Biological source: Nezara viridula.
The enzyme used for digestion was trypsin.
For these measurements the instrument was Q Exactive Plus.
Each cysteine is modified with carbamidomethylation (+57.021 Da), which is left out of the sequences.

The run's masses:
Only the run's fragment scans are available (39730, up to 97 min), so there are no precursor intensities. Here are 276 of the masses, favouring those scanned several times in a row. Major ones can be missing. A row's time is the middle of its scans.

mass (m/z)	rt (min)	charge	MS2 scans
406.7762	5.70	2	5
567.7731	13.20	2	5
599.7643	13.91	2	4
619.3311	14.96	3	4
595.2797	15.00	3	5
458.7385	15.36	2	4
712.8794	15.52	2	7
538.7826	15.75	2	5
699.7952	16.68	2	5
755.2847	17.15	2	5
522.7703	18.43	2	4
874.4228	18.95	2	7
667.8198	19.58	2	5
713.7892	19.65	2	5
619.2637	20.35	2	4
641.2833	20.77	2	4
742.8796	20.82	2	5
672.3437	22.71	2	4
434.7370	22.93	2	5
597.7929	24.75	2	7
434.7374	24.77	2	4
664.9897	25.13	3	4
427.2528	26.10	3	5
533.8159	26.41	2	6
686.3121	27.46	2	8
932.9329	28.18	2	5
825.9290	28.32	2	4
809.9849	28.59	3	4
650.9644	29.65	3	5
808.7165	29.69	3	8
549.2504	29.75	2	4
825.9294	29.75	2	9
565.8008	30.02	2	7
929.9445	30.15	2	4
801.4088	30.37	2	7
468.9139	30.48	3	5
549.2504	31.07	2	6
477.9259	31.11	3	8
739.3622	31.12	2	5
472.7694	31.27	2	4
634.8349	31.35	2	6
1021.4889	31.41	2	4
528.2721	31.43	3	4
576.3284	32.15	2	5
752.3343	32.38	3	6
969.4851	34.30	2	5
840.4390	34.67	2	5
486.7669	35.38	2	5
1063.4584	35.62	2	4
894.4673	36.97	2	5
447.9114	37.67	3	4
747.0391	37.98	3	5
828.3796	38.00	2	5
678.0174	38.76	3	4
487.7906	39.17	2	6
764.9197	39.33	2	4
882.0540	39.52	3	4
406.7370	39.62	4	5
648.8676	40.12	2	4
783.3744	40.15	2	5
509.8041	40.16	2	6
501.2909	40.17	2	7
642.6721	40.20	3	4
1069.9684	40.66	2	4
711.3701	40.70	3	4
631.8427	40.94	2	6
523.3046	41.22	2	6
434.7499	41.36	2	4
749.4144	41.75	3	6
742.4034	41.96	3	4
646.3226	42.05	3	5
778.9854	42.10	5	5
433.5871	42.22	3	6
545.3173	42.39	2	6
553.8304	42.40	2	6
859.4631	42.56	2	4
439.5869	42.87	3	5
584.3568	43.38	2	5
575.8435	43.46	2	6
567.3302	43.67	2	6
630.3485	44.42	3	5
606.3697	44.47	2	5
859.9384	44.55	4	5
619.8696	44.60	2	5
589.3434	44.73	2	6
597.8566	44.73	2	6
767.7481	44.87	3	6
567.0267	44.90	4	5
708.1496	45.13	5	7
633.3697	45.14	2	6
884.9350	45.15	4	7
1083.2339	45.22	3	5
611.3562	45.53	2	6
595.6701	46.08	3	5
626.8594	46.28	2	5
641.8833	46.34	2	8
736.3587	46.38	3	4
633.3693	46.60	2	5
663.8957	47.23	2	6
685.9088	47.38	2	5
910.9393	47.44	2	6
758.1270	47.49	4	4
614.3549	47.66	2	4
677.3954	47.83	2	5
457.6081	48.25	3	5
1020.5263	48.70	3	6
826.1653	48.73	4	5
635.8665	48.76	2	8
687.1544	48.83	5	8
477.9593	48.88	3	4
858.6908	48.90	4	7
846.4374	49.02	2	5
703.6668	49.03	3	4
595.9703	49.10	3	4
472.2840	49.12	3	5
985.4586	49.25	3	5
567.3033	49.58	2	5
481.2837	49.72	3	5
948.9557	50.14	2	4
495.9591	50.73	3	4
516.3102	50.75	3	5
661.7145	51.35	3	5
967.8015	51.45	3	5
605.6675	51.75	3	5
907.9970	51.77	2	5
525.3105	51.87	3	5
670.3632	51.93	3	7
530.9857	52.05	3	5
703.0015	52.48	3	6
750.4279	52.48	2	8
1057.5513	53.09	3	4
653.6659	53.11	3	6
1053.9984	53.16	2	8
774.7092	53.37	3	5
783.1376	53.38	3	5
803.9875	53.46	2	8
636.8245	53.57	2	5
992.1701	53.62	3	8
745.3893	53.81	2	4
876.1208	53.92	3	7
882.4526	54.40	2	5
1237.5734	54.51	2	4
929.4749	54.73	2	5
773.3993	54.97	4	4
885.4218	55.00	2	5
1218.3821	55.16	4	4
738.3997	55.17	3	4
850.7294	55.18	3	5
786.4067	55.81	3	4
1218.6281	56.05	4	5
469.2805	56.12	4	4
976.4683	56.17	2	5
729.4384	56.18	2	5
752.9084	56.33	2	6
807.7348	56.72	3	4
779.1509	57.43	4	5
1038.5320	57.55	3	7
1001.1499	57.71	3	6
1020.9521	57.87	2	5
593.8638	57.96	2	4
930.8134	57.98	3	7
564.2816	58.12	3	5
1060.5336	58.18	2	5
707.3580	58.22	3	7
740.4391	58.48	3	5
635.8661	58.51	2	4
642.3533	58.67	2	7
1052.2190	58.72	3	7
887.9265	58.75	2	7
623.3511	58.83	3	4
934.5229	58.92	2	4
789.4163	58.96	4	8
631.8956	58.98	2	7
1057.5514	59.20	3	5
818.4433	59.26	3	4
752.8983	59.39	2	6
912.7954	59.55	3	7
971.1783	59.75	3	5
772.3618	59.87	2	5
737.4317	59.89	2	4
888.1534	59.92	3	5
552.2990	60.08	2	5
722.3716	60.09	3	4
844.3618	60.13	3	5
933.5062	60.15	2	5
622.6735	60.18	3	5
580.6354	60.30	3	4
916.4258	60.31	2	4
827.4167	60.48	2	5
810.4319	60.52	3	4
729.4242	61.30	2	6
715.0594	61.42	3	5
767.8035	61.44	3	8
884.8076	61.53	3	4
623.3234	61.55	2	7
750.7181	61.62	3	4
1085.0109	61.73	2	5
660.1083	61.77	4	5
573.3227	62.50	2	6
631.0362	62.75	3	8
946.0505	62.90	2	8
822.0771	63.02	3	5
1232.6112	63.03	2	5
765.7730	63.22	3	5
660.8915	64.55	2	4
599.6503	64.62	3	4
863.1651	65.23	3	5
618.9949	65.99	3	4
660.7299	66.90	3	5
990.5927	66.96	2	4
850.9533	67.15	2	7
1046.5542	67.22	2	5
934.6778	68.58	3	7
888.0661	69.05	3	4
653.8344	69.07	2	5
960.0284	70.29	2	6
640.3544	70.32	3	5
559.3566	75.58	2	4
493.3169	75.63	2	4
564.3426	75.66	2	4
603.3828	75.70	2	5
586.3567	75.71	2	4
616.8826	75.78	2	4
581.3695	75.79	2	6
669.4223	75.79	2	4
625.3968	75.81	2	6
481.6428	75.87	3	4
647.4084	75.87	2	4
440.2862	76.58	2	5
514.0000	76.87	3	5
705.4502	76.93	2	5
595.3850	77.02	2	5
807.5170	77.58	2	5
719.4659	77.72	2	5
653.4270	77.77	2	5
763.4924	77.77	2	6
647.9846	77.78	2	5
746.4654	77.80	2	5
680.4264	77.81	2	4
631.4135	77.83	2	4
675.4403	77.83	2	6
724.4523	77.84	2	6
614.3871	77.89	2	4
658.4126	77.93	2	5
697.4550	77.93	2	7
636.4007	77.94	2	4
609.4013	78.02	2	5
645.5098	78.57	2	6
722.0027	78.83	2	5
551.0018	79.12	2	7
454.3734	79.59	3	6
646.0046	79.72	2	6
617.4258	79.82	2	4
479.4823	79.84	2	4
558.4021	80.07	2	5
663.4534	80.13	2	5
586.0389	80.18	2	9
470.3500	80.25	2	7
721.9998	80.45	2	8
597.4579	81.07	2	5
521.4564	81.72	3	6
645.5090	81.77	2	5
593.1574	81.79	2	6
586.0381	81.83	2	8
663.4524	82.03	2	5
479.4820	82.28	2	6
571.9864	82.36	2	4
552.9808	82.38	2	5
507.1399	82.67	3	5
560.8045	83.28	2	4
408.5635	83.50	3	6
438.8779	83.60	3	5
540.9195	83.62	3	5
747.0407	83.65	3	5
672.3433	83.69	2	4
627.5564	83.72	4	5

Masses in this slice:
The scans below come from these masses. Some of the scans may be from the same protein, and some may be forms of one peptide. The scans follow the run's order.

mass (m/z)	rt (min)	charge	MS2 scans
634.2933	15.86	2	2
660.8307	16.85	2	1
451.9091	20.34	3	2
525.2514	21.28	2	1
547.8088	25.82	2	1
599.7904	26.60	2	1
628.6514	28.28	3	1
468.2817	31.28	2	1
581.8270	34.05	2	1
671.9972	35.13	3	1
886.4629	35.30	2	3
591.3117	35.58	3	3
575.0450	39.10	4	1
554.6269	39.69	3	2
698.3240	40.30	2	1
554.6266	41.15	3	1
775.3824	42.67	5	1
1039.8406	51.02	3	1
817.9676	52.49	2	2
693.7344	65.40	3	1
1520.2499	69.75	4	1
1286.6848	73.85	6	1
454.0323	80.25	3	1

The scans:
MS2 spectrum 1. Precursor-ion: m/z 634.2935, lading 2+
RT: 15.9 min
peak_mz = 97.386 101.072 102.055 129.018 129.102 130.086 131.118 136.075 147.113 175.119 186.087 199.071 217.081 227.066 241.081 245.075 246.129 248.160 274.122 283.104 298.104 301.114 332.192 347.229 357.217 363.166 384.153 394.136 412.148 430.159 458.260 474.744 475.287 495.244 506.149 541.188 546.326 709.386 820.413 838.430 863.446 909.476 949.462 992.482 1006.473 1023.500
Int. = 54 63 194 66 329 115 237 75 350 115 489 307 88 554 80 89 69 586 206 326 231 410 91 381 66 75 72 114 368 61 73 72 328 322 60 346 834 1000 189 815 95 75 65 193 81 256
Fragment annotation:
ion	m/z
y1 +K	147.113
y2 +T	248.160
y3 +V	347.229
y4 +Q	475.287
y5 +A	546.326
y6 +Y	709.386
y7 +E	838.430
y9 +GQ	1023.500
b2 +ED	245.075
b4 +GQ	430.159
y1-H2O	129.102
y1-NH3	130.086
y4-NH3	458.260
y7-H2O	820.413
y8-NH3	949.462
y8-H2O 2+	474.744
b2-H2O	227.066
b4-H2O	412.148
b5-H2O	541.188
a1	102.055
a2	217.081
internal-GQ	186.087
internal-DGQ	301.114
internal-YAQ	363.166
Q immonium	101.072
Y immonium	136.075
Peptide call: EDGQEYAQVTK (99%)
From: Eukaryotic translation initiation factor 4C (NEZAVI_LOCUS15363, A0A9P0HSZ9)

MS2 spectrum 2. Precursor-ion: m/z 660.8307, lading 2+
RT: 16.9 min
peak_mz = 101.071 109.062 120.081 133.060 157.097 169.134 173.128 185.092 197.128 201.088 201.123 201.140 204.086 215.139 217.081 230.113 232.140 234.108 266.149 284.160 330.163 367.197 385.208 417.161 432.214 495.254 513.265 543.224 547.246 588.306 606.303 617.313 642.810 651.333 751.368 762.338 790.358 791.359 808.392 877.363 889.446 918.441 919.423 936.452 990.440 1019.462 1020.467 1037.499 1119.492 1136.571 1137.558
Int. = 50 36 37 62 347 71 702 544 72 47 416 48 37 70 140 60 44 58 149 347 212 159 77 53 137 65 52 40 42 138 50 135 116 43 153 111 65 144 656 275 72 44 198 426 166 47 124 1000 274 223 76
Fragment annotation:
ion	m/z
y5	606.303
y7 +TT	808.392
y11	1136.571
y12 2+ +P	617.313
b2 +SP	185.092
b6	513.265
y7-NH3	791.359
b6-H2O	495.254
a2	157.097
Peptide call: SPGASITTGTWSR (60%); alternatively none of these (40%)
From: Uncharacterized protein (NEZAVI_LOCUS13595, A0A9P0HP96), if the peptide is right

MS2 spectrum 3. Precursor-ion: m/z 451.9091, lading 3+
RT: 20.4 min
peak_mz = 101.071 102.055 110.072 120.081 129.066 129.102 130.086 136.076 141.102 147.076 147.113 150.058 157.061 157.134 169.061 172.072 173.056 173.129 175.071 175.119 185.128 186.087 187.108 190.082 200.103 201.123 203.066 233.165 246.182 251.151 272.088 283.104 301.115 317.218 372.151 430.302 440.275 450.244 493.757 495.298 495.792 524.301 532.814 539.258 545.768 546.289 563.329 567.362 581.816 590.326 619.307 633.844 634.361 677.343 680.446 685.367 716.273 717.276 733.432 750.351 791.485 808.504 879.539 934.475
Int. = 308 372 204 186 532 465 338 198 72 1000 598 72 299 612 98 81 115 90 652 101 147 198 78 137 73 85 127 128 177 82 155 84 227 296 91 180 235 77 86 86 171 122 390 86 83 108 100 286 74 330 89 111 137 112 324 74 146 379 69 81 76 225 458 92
Fragment annotation:
ion	m/z
y1 +K	147.113
y12 2+	633.844
b2 +SL	201.123
b6	563.329
b7 +A	634.361
y1-H2O	129.102
y1-NH3	130.086
a2	173.129
Q immonium	101.071
Y immonium	136.076
Peptide call: SLPPAPAPQYANK (35%); alternatively none of these (65%)
From: Rho-GAP domain-containing protein (NEZAVI_LOCUS13835, A0A9P0HPB9), if the peptide is right

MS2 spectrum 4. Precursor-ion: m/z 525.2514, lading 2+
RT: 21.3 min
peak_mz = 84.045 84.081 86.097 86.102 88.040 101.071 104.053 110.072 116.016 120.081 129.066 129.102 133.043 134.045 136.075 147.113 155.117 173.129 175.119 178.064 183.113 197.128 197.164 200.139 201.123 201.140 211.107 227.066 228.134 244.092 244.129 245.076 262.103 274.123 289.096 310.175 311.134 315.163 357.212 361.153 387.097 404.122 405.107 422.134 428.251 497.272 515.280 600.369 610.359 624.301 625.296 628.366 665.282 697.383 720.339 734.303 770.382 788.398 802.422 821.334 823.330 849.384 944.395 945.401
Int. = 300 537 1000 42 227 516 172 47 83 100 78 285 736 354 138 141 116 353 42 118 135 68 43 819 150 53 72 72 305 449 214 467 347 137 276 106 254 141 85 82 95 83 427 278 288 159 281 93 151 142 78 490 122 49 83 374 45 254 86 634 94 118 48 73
Fragment annotation:
ion	m/z
y1 +D	134.045
y2 +Q	262.103
y3 +C	422.134
b2 +KD	244.129
b3 +A	315.163
b4 +L	428.251
b5 +S	515.280
b6 +L	628.366
b7 +C	788.398
y2-H2O	244.092
y2-NH3	245.076
y3-H2O	404.122
y3-NH3	405.107
b5-H2O	497.272
b6-H2O	610.359
b7-H2O	770.382
a6	600.369
internal-SLC	361.153
Q-NH3 immonium	84.045
K-NH3 immonium	84.081
L/I immonium	86.097
D immonium	88.040
Q immonium	101.071
C(cam) immonium	133.043
Peptide call: KDALSLCQD (99%)
From: Malate dehydrogenase (NEZAVI_LOCUS14860, A0A9P0MVY3)

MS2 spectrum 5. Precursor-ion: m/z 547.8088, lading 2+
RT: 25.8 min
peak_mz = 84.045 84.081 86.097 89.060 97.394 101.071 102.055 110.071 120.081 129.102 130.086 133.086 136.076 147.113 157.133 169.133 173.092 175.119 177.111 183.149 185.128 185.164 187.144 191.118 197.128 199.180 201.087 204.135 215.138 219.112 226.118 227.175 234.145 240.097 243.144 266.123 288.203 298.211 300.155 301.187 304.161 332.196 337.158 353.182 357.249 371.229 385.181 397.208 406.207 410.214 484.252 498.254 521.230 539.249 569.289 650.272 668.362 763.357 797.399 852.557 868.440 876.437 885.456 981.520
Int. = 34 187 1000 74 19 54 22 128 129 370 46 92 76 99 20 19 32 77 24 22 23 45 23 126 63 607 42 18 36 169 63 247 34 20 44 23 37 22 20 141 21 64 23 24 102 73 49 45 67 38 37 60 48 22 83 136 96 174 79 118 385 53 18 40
Fragment annotation:
ion	m/z
y1 +K	147.113
y2 +S	234.145
y3 +Y	397.208
y4 +T	498.254
y5 +A	569.289
y6 +V	668.362
y7 +E	797.399
y8 +A	868.440
y9 +L	981.520
b2 +LL	227.175
b3 +A	298.211
y1-H2O	129.102
y1-NH3	130.086
a2	199.180
internal-LA-CO	157.133
internal-AT	173.092
internal-LA	185.128
internal-AE	201.087
internal-AEV	300.155
E-H2O immonium	84.045
K-NH3 immonium	84.081
L/I immonium	86.097
E immonium	102.055
Y immonium	136.076
Peptide call: LLAEVATYSK (99%)
From: Apoptosis inhibitor 5 (NEZAVI_LOCUS5147, A0A9P0H286)

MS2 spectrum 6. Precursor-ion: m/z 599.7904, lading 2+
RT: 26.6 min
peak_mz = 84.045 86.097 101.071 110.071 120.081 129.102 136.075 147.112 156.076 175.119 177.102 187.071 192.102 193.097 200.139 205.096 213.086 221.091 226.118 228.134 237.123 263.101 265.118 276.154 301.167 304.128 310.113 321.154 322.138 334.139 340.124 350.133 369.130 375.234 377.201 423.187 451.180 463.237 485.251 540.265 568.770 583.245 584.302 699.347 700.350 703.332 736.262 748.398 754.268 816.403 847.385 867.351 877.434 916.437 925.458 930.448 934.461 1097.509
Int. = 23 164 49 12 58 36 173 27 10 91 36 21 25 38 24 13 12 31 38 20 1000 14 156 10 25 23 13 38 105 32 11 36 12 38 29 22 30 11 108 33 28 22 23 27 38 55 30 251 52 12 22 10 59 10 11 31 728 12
Fragment annotation:
ion	m/z
y1 +R	175.119
y3 +TV	375.234
y5 2+ +PE	301.167
y6 +F	748.398
y7 +E	877.434
y8 +G	934.461
b2 +TY	265.118
b3 +G	322.138
b4 +E	451.180
y5-NH3	584.302
y9-H2O 2+	540.265
b3-H2O	304.128
a2	237.123
a4	423.187
internal-GE	187.071
internal-YG-CO	193.097
internal-YG	221.091
internal-GEF	334.139
internal-YGE	350.133
E-H2O immonium	84.045
F immonium	120.081
Y immonium	136.075
Peptide call: TYGEFPETVR (99%)
From: Eukaryotic translation initiation factor 4C (NEZAVI_LOCUS15363, A0A9P0HSZ9)

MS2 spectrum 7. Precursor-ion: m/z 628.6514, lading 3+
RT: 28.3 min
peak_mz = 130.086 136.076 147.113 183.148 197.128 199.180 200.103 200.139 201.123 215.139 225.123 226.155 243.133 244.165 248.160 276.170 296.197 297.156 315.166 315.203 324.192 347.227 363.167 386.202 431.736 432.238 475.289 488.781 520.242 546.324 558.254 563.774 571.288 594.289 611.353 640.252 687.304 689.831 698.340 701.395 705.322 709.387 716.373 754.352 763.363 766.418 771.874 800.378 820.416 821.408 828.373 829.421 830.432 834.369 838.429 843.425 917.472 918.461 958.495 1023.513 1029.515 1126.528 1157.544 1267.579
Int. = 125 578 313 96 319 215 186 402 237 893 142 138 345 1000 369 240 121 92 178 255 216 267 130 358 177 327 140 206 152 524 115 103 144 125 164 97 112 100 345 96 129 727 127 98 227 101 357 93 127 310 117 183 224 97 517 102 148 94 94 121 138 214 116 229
Against scan 1, this peptide measures about 616.36 Da heavier. The peaks in common include scan 1's y1, y2, y3, y4, y5, y6, y7 and y9.
Fragment annotation:
ion	m/z
y1 +K	147.113
y2 +T	248.160
y3 +V	347.227
y4 +Q	475.289
y5 +A	546.324
y6 +Y	709.387
y7 +E	838.429
y9 +GQ	1023.513
y11 +ED	1267.579
y12 2+ +K	698.340
y13 2+ +F	771.874
y14 2+ +V	821.408
b2 +EL	243.133
b8	918.461
y1-NH3	130.086
y7-H2O	820.416
y12-NH3 2+	689.831
y13-NH3 2+	763.363
b2-H2O	225.123
b3-H2O	324.192
b7-H2O	843.425
b10-H2O	1157.544
a2	215.139
internal-AQ	200.103
internal-VT	201.123
internal-FK	276.170
internal-YAQ	363.167
internal-FKED	520.242
Y immonium	136.076
Peptide call: ELVFKEDGQEYAQVTK (99%)
From: Eukaryotic translation initiation factor 4C (NEZAVI_LOCUS15363, A0A9P0HSZ9)

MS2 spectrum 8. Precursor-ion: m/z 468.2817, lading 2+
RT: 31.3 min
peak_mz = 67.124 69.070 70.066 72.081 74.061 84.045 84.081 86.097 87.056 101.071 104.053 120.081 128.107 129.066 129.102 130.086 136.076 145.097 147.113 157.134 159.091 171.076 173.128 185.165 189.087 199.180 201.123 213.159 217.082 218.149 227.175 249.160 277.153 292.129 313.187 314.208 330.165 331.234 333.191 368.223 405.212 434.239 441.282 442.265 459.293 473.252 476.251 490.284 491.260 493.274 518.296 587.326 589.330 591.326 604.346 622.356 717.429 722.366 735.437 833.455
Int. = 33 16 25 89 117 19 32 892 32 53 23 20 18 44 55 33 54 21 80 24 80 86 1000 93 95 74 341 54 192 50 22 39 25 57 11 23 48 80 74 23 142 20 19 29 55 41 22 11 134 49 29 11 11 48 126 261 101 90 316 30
Fragment annotation:
ion	m/z
y1 +K	147.113
y2 +A	218.149
y3 +L	331.234
y4 +Q	459.293
y5 +Y	622.356
y6 +I	735.437
y6 2+	368.223
b2 +SL	201.123
b3 +I	314.208
y1-H2O	129.102
y1-NH3	130.086
y4-H2O	441.282
y4-NH3	442.265
a2	173.128
internal-LI-CO	199.180
internal-LI	227.175
internal-IY-CO	249.160
internal-IY	277.153
internal-YQ	292.129
internal-QLA	313.187
internal-IYQ	405.212
internal-YQLA	476.251
internal-LIYQ	518.296
Q-NH3 immonium	84.045
K-NH3 immonium	84.081
L/I immonium	86.097
Q immonium	101.071
Y immonium	136.076
Peptide call: SLIYQLAK (99%)
From: Malate dehydrogenase (NEZAVI_LOCUS14860, A0A9P0MVY3)

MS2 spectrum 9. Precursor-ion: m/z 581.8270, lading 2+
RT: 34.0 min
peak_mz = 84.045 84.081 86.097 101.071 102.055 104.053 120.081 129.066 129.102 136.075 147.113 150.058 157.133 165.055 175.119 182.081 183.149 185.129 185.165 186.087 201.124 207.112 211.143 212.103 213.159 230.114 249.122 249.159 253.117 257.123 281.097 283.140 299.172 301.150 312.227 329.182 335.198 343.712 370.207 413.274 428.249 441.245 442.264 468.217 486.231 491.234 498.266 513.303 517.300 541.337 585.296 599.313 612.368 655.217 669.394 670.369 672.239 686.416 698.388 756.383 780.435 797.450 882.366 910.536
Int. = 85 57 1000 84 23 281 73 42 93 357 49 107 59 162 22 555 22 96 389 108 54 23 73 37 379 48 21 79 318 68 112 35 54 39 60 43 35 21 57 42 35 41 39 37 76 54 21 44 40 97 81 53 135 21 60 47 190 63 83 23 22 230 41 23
Fragment annotation:
ion	m/z
y1 +Y	182.081
y2 +A	253.117
b2 +VI	213.159
b3 +V	312.227
b4 +T	413.274
b6 +GA	541.337
b7 +A	612.368
b8 +G	669.394
b9 +Q	797.450
b10 +I	910.536
a2	185.165
internal-GA	129.066
internal-IA-CO	157.133
internal-IA	185.129
internal-GQ	186.087
internal-VT	201.124
internal-TGA-H2O	212.103
internal-TGA	230.114
internal-AGQ	257.123
internal-GQI	299.172
internal-TGAA	301.150
internal-VTGA	329.182
internal-AGQI	370.207
Q-NH3 immonium	84.045
L/I immonium	86.097
Q immonium	101.071
Y immonium	136.075
Peptide call: VIVTGAAGQIAY (99%)
From: Malate dehydrogenase (NEZAVI_LOCUS14860, A0A9P0MVY3)

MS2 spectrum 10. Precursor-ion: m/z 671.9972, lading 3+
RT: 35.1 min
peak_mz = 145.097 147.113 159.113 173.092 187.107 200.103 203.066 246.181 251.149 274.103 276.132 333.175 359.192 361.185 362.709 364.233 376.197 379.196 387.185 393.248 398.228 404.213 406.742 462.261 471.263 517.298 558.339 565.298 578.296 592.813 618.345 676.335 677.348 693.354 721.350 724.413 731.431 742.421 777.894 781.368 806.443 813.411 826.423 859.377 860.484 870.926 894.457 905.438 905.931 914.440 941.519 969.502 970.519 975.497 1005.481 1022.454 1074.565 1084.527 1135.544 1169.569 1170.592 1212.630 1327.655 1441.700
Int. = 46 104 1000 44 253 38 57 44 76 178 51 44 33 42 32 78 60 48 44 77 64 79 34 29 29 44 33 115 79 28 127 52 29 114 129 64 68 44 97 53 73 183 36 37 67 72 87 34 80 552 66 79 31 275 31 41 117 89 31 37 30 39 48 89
Fragment annotation:
ion	m/z
y1 +K	147.113
y2 +V	246.181
y3 +F	393.248
y5 +GD	565.298
y6 +Q	693.354
y7 +L	806.443
y8 +Y	969.502
y9 +D	1084.527
y10 +K	1212.630
y11 +D	1327.655
y12 +N	1441.700
y12 2+	721.350
y13 2+ +I	777.894
y14 2+ +A	813.411
y15 2+ +D	870.926
y16 2+ +S	914.440
b2 +SV	187.107
y6-NH3	676.335
y16-H2O 2+	905.438
y16-NH3 2+	905.931
a2	159.113
internal-SD	203.066
internal-SDA	274.103
internal-SDAI	387.185
Peptide call: SVSDAINDKDYLQGDFVK (99%)
From: Malate dehydrogenase (NEZAVI_LOCUS14860, A0A9P0MVY3)
Probably co-isolated: IHIPPPSAQVDEITIAGEK, 3+, precursor 672.36. Ions: b2 251.149, y3 333.175, b3 364.233, y4 404.213, y5 517.298, b5 558.339, y6 618.345, y7 731.431, b7 742.421, b9 941.519, y9 975.497, y10 1074.565

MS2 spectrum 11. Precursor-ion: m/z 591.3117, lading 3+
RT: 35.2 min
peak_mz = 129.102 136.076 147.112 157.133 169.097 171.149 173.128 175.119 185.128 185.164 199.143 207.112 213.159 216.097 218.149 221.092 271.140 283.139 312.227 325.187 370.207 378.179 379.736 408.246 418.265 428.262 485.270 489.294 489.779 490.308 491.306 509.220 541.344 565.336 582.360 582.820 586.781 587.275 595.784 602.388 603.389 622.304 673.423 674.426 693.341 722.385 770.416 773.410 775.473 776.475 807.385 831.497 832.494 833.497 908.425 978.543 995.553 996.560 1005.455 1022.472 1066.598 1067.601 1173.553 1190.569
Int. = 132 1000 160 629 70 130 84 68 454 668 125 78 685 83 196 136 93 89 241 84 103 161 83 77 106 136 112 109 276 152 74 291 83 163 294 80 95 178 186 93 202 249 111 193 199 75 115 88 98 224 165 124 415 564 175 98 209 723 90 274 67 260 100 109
Fragment annotation:
ion	m/z
y1 +K	147.112
y2 +A	218.149
y3 +C	378.179
y4 +M	509.220
y5 +L	622.304
y6 +A	693.341
y7 +N	807.385
y8 +T	908.425
y9 +N	1022.472
y11 +PA	1190.569
y11 2+	595.784
b2 +VL	213.159
b3 +V	312.227
b6 +VGN	582.360
y1-H2O	129.102
y9-NH3	1005.455
y11-H2O 2+	586.781
y11-NH3 2+	587.275
b6-NH3	565.336
a2	185.164
internal-VGN	271.140
internal-NPA	283.139
internal-VVGN	370.207
Peptide call: VLVVGNPANTNALMCAK (99%)
From: Malate dehydrogenase (NEZAVI_LOCUS14860, A0A9P0MVY3)
Probably co-isolated: LAYGTALASIAK, 2+, precursor 589.84. Ions: b2 185.128, y4 418.265, y6 602.388, y7 673.423, y9 831.497

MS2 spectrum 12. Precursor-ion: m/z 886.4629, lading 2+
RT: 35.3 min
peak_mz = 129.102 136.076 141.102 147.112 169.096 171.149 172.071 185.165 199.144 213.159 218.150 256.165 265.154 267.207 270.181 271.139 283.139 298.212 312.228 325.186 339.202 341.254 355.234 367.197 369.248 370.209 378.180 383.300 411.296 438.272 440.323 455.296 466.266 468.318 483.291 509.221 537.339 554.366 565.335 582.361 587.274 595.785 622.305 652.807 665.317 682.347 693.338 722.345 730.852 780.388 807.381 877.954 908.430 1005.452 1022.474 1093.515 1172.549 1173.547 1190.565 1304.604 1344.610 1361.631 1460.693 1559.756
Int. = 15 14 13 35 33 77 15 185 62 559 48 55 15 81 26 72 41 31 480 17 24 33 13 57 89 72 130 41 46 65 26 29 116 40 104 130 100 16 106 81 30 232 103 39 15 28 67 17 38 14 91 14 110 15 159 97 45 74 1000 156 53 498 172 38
Same neutral mass as scan 11, at another charge and at about the same time. The peaks in common include scan 11's y4, y5, y6, y7, y8, y9, y11 and y11 2+.
Fragment annotation:
ion	m/z
y1 +K	147.112
y2 +A	218.150
y3 +C	378.180
y4 +M	509.221
y5 +L	622.305
y6 +A	693.338
y7 +N	807.381
y8 +T	908.430
y9 +N	1022.474
y10 +A	1093.515
y11 +P	1190.565
y11 2+	595.785
y12 +N	1304.604
y12 2+	652.807
y13 +G	1361.631
y14 +V	1460.693
y14 2+	730.852
y15 +V	1559.756
y15 2+	780.388
b2 +VL	213.159
b3 +V	312.228
b4 +V	411.296
b5 +G	468.318
b6 +N	582.361
y1-H2O	129.102
y9-NH3	1005.452
y11-H2O	1172.549
y11-NH3	1173.547
y11-NH3 2+	587.274
y13-NH3	1344.610
y14-NH3 2+	722.345
b6-NH3	565.335
a2	185.165
a4	383.300
a5	440.323
a6	554.366
parent-NH3 2+	877.954
internal-PA-CO	141.102
internal-PA	169.096
internal-VV-CO	171.149
internal-GN	172.071
internal-VV	199.144
internal-VVG	256.165
internal-VGN	271.139
internal-NPA	283.139
internal-LVVG	369.248
internal-VVGN	370.209
Peptide call: VLVVGNPANTNALMCAK (99%)
From: Malate dehydrogenase (NEZAVI_LOCUS14860, A0A9P0MVY3)

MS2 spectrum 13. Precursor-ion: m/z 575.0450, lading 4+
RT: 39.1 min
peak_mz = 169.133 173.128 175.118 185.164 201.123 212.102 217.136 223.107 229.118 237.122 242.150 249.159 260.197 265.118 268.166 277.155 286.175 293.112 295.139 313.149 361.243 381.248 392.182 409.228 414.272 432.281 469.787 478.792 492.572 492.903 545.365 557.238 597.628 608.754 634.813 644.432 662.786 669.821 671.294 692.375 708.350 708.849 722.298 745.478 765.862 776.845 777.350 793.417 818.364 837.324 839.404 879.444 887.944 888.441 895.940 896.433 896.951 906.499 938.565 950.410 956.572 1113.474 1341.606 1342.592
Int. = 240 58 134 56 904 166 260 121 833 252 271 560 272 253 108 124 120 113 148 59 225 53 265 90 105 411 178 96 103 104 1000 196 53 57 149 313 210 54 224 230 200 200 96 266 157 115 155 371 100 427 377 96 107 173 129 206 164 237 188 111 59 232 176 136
Fragment annotation: -
Peptide call: unknown

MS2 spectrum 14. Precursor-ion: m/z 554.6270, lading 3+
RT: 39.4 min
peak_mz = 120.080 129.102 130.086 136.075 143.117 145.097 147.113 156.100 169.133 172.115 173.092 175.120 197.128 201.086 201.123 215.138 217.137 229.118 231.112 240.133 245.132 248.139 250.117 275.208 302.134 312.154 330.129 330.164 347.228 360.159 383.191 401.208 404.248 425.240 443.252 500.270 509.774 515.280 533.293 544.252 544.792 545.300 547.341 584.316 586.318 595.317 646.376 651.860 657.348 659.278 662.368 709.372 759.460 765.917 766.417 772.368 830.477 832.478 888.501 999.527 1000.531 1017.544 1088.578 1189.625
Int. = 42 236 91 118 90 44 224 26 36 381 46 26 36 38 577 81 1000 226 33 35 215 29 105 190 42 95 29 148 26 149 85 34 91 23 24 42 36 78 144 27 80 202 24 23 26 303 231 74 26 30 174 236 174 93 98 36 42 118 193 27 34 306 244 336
Fragment annotation:
ion	m/z
y1 +K	147.113
y2 +K	275.208
y3 +E	404.248
y4 +E	533.293
y5 +L	646.376
y6 +L	759.460
y7 +E	888.501
y8 +E	1017.544
y9 +A	1088.578
y9 2+	544.792
y10 +T	1189.625
y10 2+	595.317
y11 2+ +I	651.860
y12 2+ +D	709.372
y13 2+ +L	765.917
b2 +ML	245.132
b3 +D	360.159
y1-H2O	129.102
y1-NH3	130.086
y4-H2O	515.280
y8-H2O	999.527
y8-H2O 2+	500.270
y10-H2O 2+	586.318
a2	217.137
internal-TA-CO	145.097
internal-TA	173.092
internal-IT-H2O	197.128
internal-AE	201.086
internal-LD-CO	201.123
internal-IT	215.138
internal-LD	229.118
internal-TAE	302.134
internal-DIT-H2O	312.154
internal-AEE	330.129
internal-DIT	330.164
internal-LDIT	443.252
y13 2+ iso1	766.417
y8-H2O iso1	1000.531
Peptide call: MLDITAEELLEEKK (99%)
From: Malate dehydrogenase (NEZAVI_LOCUS14860, A0A9P0MVY3)

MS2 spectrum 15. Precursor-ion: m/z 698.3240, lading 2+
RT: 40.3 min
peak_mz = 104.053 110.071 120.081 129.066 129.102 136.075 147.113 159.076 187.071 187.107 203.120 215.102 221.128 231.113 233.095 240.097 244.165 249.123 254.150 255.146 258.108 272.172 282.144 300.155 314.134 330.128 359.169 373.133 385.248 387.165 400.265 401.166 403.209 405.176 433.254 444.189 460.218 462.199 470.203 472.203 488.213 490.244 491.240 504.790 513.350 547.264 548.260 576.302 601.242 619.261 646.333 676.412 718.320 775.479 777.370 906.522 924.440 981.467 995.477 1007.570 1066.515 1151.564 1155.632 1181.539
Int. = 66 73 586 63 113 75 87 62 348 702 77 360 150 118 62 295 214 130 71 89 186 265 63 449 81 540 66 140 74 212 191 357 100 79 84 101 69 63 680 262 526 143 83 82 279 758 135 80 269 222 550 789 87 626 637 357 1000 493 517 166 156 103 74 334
Fragment annotation:
ion	m/z
y2 +PR	272.172
y3 +M	403.209
y4 +S	490.244
y5 +G	547.264
y6 +V	646.333
y7 +M	777.370
y8 +F	924.440
y9 +A	995.477
y10 +A	1066.515
y11 +D	1181.539
b2 +DV	215.102
b3 +D	330.128
b4 +A	401.166
b5 +A	472.203
y2-NH3	255.146
a2	187.107
internal-DA-CO	159.076
internal-DA	187.071
internal-MV-CO	203.120
internal-MV	231.113
internal-DAA	258.108
internal-DAAF	405.176
M immonium	104.053
F immonium	120.081
Peptide call: DVDAAFMVGSMPR (99%)
From: Malate dehydrogenase (NEZAVI_LOCUS14860, A0A9P0MVY3)

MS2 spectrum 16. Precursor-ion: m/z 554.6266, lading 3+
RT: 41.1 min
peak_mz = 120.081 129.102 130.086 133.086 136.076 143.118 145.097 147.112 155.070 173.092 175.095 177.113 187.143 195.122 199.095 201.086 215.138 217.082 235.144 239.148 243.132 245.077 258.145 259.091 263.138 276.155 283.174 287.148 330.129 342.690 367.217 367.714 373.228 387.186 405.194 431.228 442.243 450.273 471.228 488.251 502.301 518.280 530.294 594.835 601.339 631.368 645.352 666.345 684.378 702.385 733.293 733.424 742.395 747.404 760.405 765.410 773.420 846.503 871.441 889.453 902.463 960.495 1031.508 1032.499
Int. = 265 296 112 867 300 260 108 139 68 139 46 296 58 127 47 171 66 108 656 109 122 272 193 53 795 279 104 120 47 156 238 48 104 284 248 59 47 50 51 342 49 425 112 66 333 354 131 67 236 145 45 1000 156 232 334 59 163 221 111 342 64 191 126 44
Fragment annotation:
ion	m/z
y1 +K	147.112
y2 +E	276.155
y3 +E	405.194
y4 +L	518.280
y5 +L	631.368
y6 +E	760.405
y7 +E	889.453
y8 +A	960.495
b3 +KML	373.228
b4 +D	488.251
b5 +I	601.339
b6 +T	702.385
b7 +A	773.420
b8 +E	902.463
b9 +E	1031.508
y1-H2O	129.102
y1-NH3	130.086
y2-H2O	258.145
y3-H2O	387.186
y6-H2O	742.395
y7-H2O	871.441
b4-NH3	471.228
b6-H2O	684.378
b6-H2O 2+	342.690
internal-AEE	330.129
Peptide call: KMLDITAEELLEEK (99%)
From: Malate dehydrogenase (NEZAVI_LOCUS14860, A0A9P0MVY3)

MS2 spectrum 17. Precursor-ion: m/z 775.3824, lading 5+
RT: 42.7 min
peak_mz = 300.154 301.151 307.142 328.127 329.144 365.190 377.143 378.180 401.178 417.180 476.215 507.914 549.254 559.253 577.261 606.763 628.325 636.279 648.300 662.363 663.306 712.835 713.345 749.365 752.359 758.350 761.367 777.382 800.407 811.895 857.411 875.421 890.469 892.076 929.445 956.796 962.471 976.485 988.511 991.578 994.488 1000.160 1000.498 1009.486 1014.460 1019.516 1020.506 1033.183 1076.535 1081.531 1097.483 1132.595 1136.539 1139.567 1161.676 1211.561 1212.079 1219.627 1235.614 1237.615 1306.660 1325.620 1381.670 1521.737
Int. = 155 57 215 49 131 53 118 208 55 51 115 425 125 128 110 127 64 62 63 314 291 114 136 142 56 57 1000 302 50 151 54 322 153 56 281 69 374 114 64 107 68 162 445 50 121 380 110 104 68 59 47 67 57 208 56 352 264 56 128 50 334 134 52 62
Fragment annotation: -
Peptide call: unknown

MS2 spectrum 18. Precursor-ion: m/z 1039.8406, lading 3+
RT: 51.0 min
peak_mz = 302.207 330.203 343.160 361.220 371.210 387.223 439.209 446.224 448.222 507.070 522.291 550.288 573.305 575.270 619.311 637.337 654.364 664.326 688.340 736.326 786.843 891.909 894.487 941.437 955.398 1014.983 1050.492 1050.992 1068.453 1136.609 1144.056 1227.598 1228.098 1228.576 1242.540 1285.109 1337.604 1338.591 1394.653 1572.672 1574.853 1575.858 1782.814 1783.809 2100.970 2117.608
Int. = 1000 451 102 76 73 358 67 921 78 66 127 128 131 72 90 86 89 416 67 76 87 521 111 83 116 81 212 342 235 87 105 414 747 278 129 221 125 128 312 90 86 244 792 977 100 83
Fragment annotation: -
Peptide call: unassigned

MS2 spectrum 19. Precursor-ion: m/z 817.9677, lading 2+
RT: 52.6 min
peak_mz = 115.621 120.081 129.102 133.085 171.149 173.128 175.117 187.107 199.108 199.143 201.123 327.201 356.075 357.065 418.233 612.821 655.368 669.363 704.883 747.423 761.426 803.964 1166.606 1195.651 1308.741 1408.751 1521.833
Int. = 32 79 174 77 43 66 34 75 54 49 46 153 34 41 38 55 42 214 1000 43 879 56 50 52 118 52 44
Fragment annotation: -
Peptide call: unknown

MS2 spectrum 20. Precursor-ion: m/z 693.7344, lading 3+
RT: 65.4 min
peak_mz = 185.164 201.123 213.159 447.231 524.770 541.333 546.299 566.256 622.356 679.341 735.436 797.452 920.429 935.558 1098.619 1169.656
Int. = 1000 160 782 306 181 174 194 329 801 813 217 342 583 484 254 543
Relative to scan 9, this peptide measures about 916.54 Da heavier. The peaks in common include scan 9's b2, b6 and b9. Shifted by that mass: scan 9's y1 to 1098.619 (y9 here), y2 to 1169.656 (y10 here).
Fragment annotation:
ion	m/z
y5	622.356
y6 +I	735.436
y8 +SL	935.558
y9 +Y	1098.619
y10 +A	1169.656
b2 +VI	213.159
b6	541.333
b9 +AGQ	797.452
y2-NH3	201.123
a2	185.164
Peptide call: VIVTGAAGQIAYSLIYQLAK (90%)
From: Malate dehydrogenase (NEZAVI_LOCUS14860, A0A9P0MVY3)

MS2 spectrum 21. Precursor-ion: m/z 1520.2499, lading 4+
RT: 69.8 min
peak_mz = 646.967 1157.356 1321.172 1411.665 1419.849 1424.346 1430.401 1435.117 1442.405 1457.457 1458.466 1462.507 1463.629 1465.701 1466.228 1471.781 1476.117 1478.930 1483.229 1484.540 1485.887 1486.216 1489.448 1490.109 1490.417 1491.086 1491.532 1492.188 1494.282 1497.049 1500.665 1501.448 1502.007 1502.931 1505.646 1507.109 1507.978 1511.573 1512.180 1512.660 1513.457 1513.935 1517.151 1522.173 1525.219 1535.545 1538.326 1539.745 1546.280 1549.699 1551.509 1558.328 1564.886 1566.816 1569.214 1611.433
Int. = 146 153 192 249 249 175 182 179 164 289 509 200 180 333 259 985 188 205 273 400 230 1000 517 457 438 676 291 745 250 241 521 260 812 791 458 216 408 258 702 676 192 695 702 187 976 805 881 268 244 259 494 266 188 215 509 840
Fragment annotation: -
Peptide call: unassigned

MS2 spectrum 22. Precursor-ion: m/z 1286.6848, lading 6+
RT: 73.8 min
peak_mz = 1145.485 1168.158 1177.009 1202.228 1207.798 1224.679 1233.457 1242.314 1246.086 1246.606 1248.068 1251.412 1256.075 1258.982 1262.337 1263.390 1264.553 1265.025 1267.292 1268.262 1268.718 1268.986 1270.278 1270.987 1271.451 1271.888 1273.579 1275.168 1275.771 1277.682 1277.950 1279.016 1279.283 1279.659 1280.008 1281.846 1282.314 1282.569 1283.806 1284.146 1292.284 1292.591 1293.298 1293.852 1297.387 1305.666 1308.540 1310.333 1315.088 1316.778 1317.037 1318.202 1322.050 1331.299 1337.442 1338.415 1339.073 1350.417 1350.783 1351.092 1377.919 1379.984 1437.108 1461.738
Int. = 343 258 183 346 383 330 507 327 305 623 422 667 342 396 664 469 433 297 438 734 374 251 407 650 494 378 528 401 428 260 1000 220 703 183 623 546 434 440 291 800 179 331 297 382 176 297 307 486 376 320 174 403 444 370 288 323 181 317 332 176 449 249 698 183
Fragment annotation: -
Peptide call: no confident match

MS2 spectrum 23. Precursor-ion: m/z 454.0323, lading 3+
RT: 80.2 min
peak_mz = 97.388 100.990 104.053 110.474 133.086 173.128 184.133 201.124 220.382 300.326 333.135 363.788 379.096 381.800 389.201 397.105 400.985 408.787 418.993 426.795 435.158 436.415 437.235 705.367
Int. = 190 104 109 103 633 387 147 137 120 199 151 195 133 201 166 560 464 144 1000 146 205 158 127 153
Fragment annotation: -
Peptide call: no reliable match

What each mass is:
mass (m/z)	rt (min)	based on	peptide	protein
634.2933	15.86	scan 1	EDGQEYAQVTK	Eukaryotic translation initiation factor 4C (A0A9P0HSZ9)
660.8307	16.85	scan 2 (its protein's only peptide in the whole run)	SPGASITTGTWSR (uncertain)	Uncharacterized protein (A0A9P0HP96), if the peptide is right (rests on one peptide)
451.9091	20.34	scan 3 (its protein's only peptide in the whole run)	SLPPAPAPQYANK (only a guess)	Rho-GAP domain-containing protein (A0A9P0HPB9), if the peptide is right (rests on one peptide)
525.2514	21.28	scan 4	KDALSLCQD	Malate dehydrogenase (A0A9P0MVY3)
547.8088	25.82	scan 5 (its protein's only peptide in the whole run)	LLAEVATYSK	Apoptosis inhibitor 5 (A0A9P0H286) (rests on one peptide)
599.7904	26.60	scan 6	TYGEFPETVR	Eukaryotic translation initiation factor 4C (A0A9P0HSZ9)
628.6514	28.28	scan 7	ELVFKEDGQEYAQVTK	Eukaryotic translation initiation factor 4C (A0A9P0HSZ9)
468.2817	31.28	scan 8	SLIYQLAK	Malate dehydrogenase (A0A9P0MVY3)
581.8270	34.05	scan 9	VIVTGAAGQIAY	Malate dehydrogenase (A0A9P0MVY3)
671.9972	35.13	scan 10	SVSDAINDKDYLQGDFVK	Malate dehydrogenase (A0A9P0MVY3)
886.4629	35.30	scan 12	VLVVGNPANTNALMCAK	Malate dehydrogenase (A0A9P0MVY3)
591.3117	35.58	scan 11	VLVVGNPANTNALMCAK	Malate dehydrogenase (A0A9P0MVY3)
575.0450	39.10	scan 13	unknown	-
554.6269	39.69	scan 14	MLDITAEELLEEKK	Malate dehydrogenase (A0A9P0MVY3)
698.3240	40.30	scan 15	DVDAAFMVGSMPR	Malate dehydrogenase (A0A9P0MVY3)
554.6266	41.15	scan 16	KMLDITAEELLEEK	Malate dehydrogenase (A0A9P0MVY3)
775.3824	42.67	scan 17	unknown	-
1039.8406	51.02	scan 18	unknown	-
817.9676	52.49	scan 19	unknown	-
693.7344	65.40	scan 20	VIVTGAAGQIAYSLIYQLAK	Malate dehydrogenase (A0A9P0MVY3)
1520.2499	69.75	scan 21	unknown	-
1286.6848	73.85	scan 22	unknown	-
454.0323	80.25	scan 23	unknown	-

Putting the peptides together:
- Scans 1, 6 and 7: 3 peptides of Eukaryotic translation initiation factor 4C (NEZAVI_LOCUS15363, A0A9P0HSZ9). These scans cover residues 25-40 and 105-114 of its 148 residues.
- Scans 4, 8, 9, 10, 11, 12, 14, 15, 16 and 20: 9 peptides of Malate dehydrogenase (NEZAVI_LOCUS14860, A0A9P0MVY3). These scans cover residues 7-26, 80-92, 126-142, 208-225 and 311-333 of its 333 residues.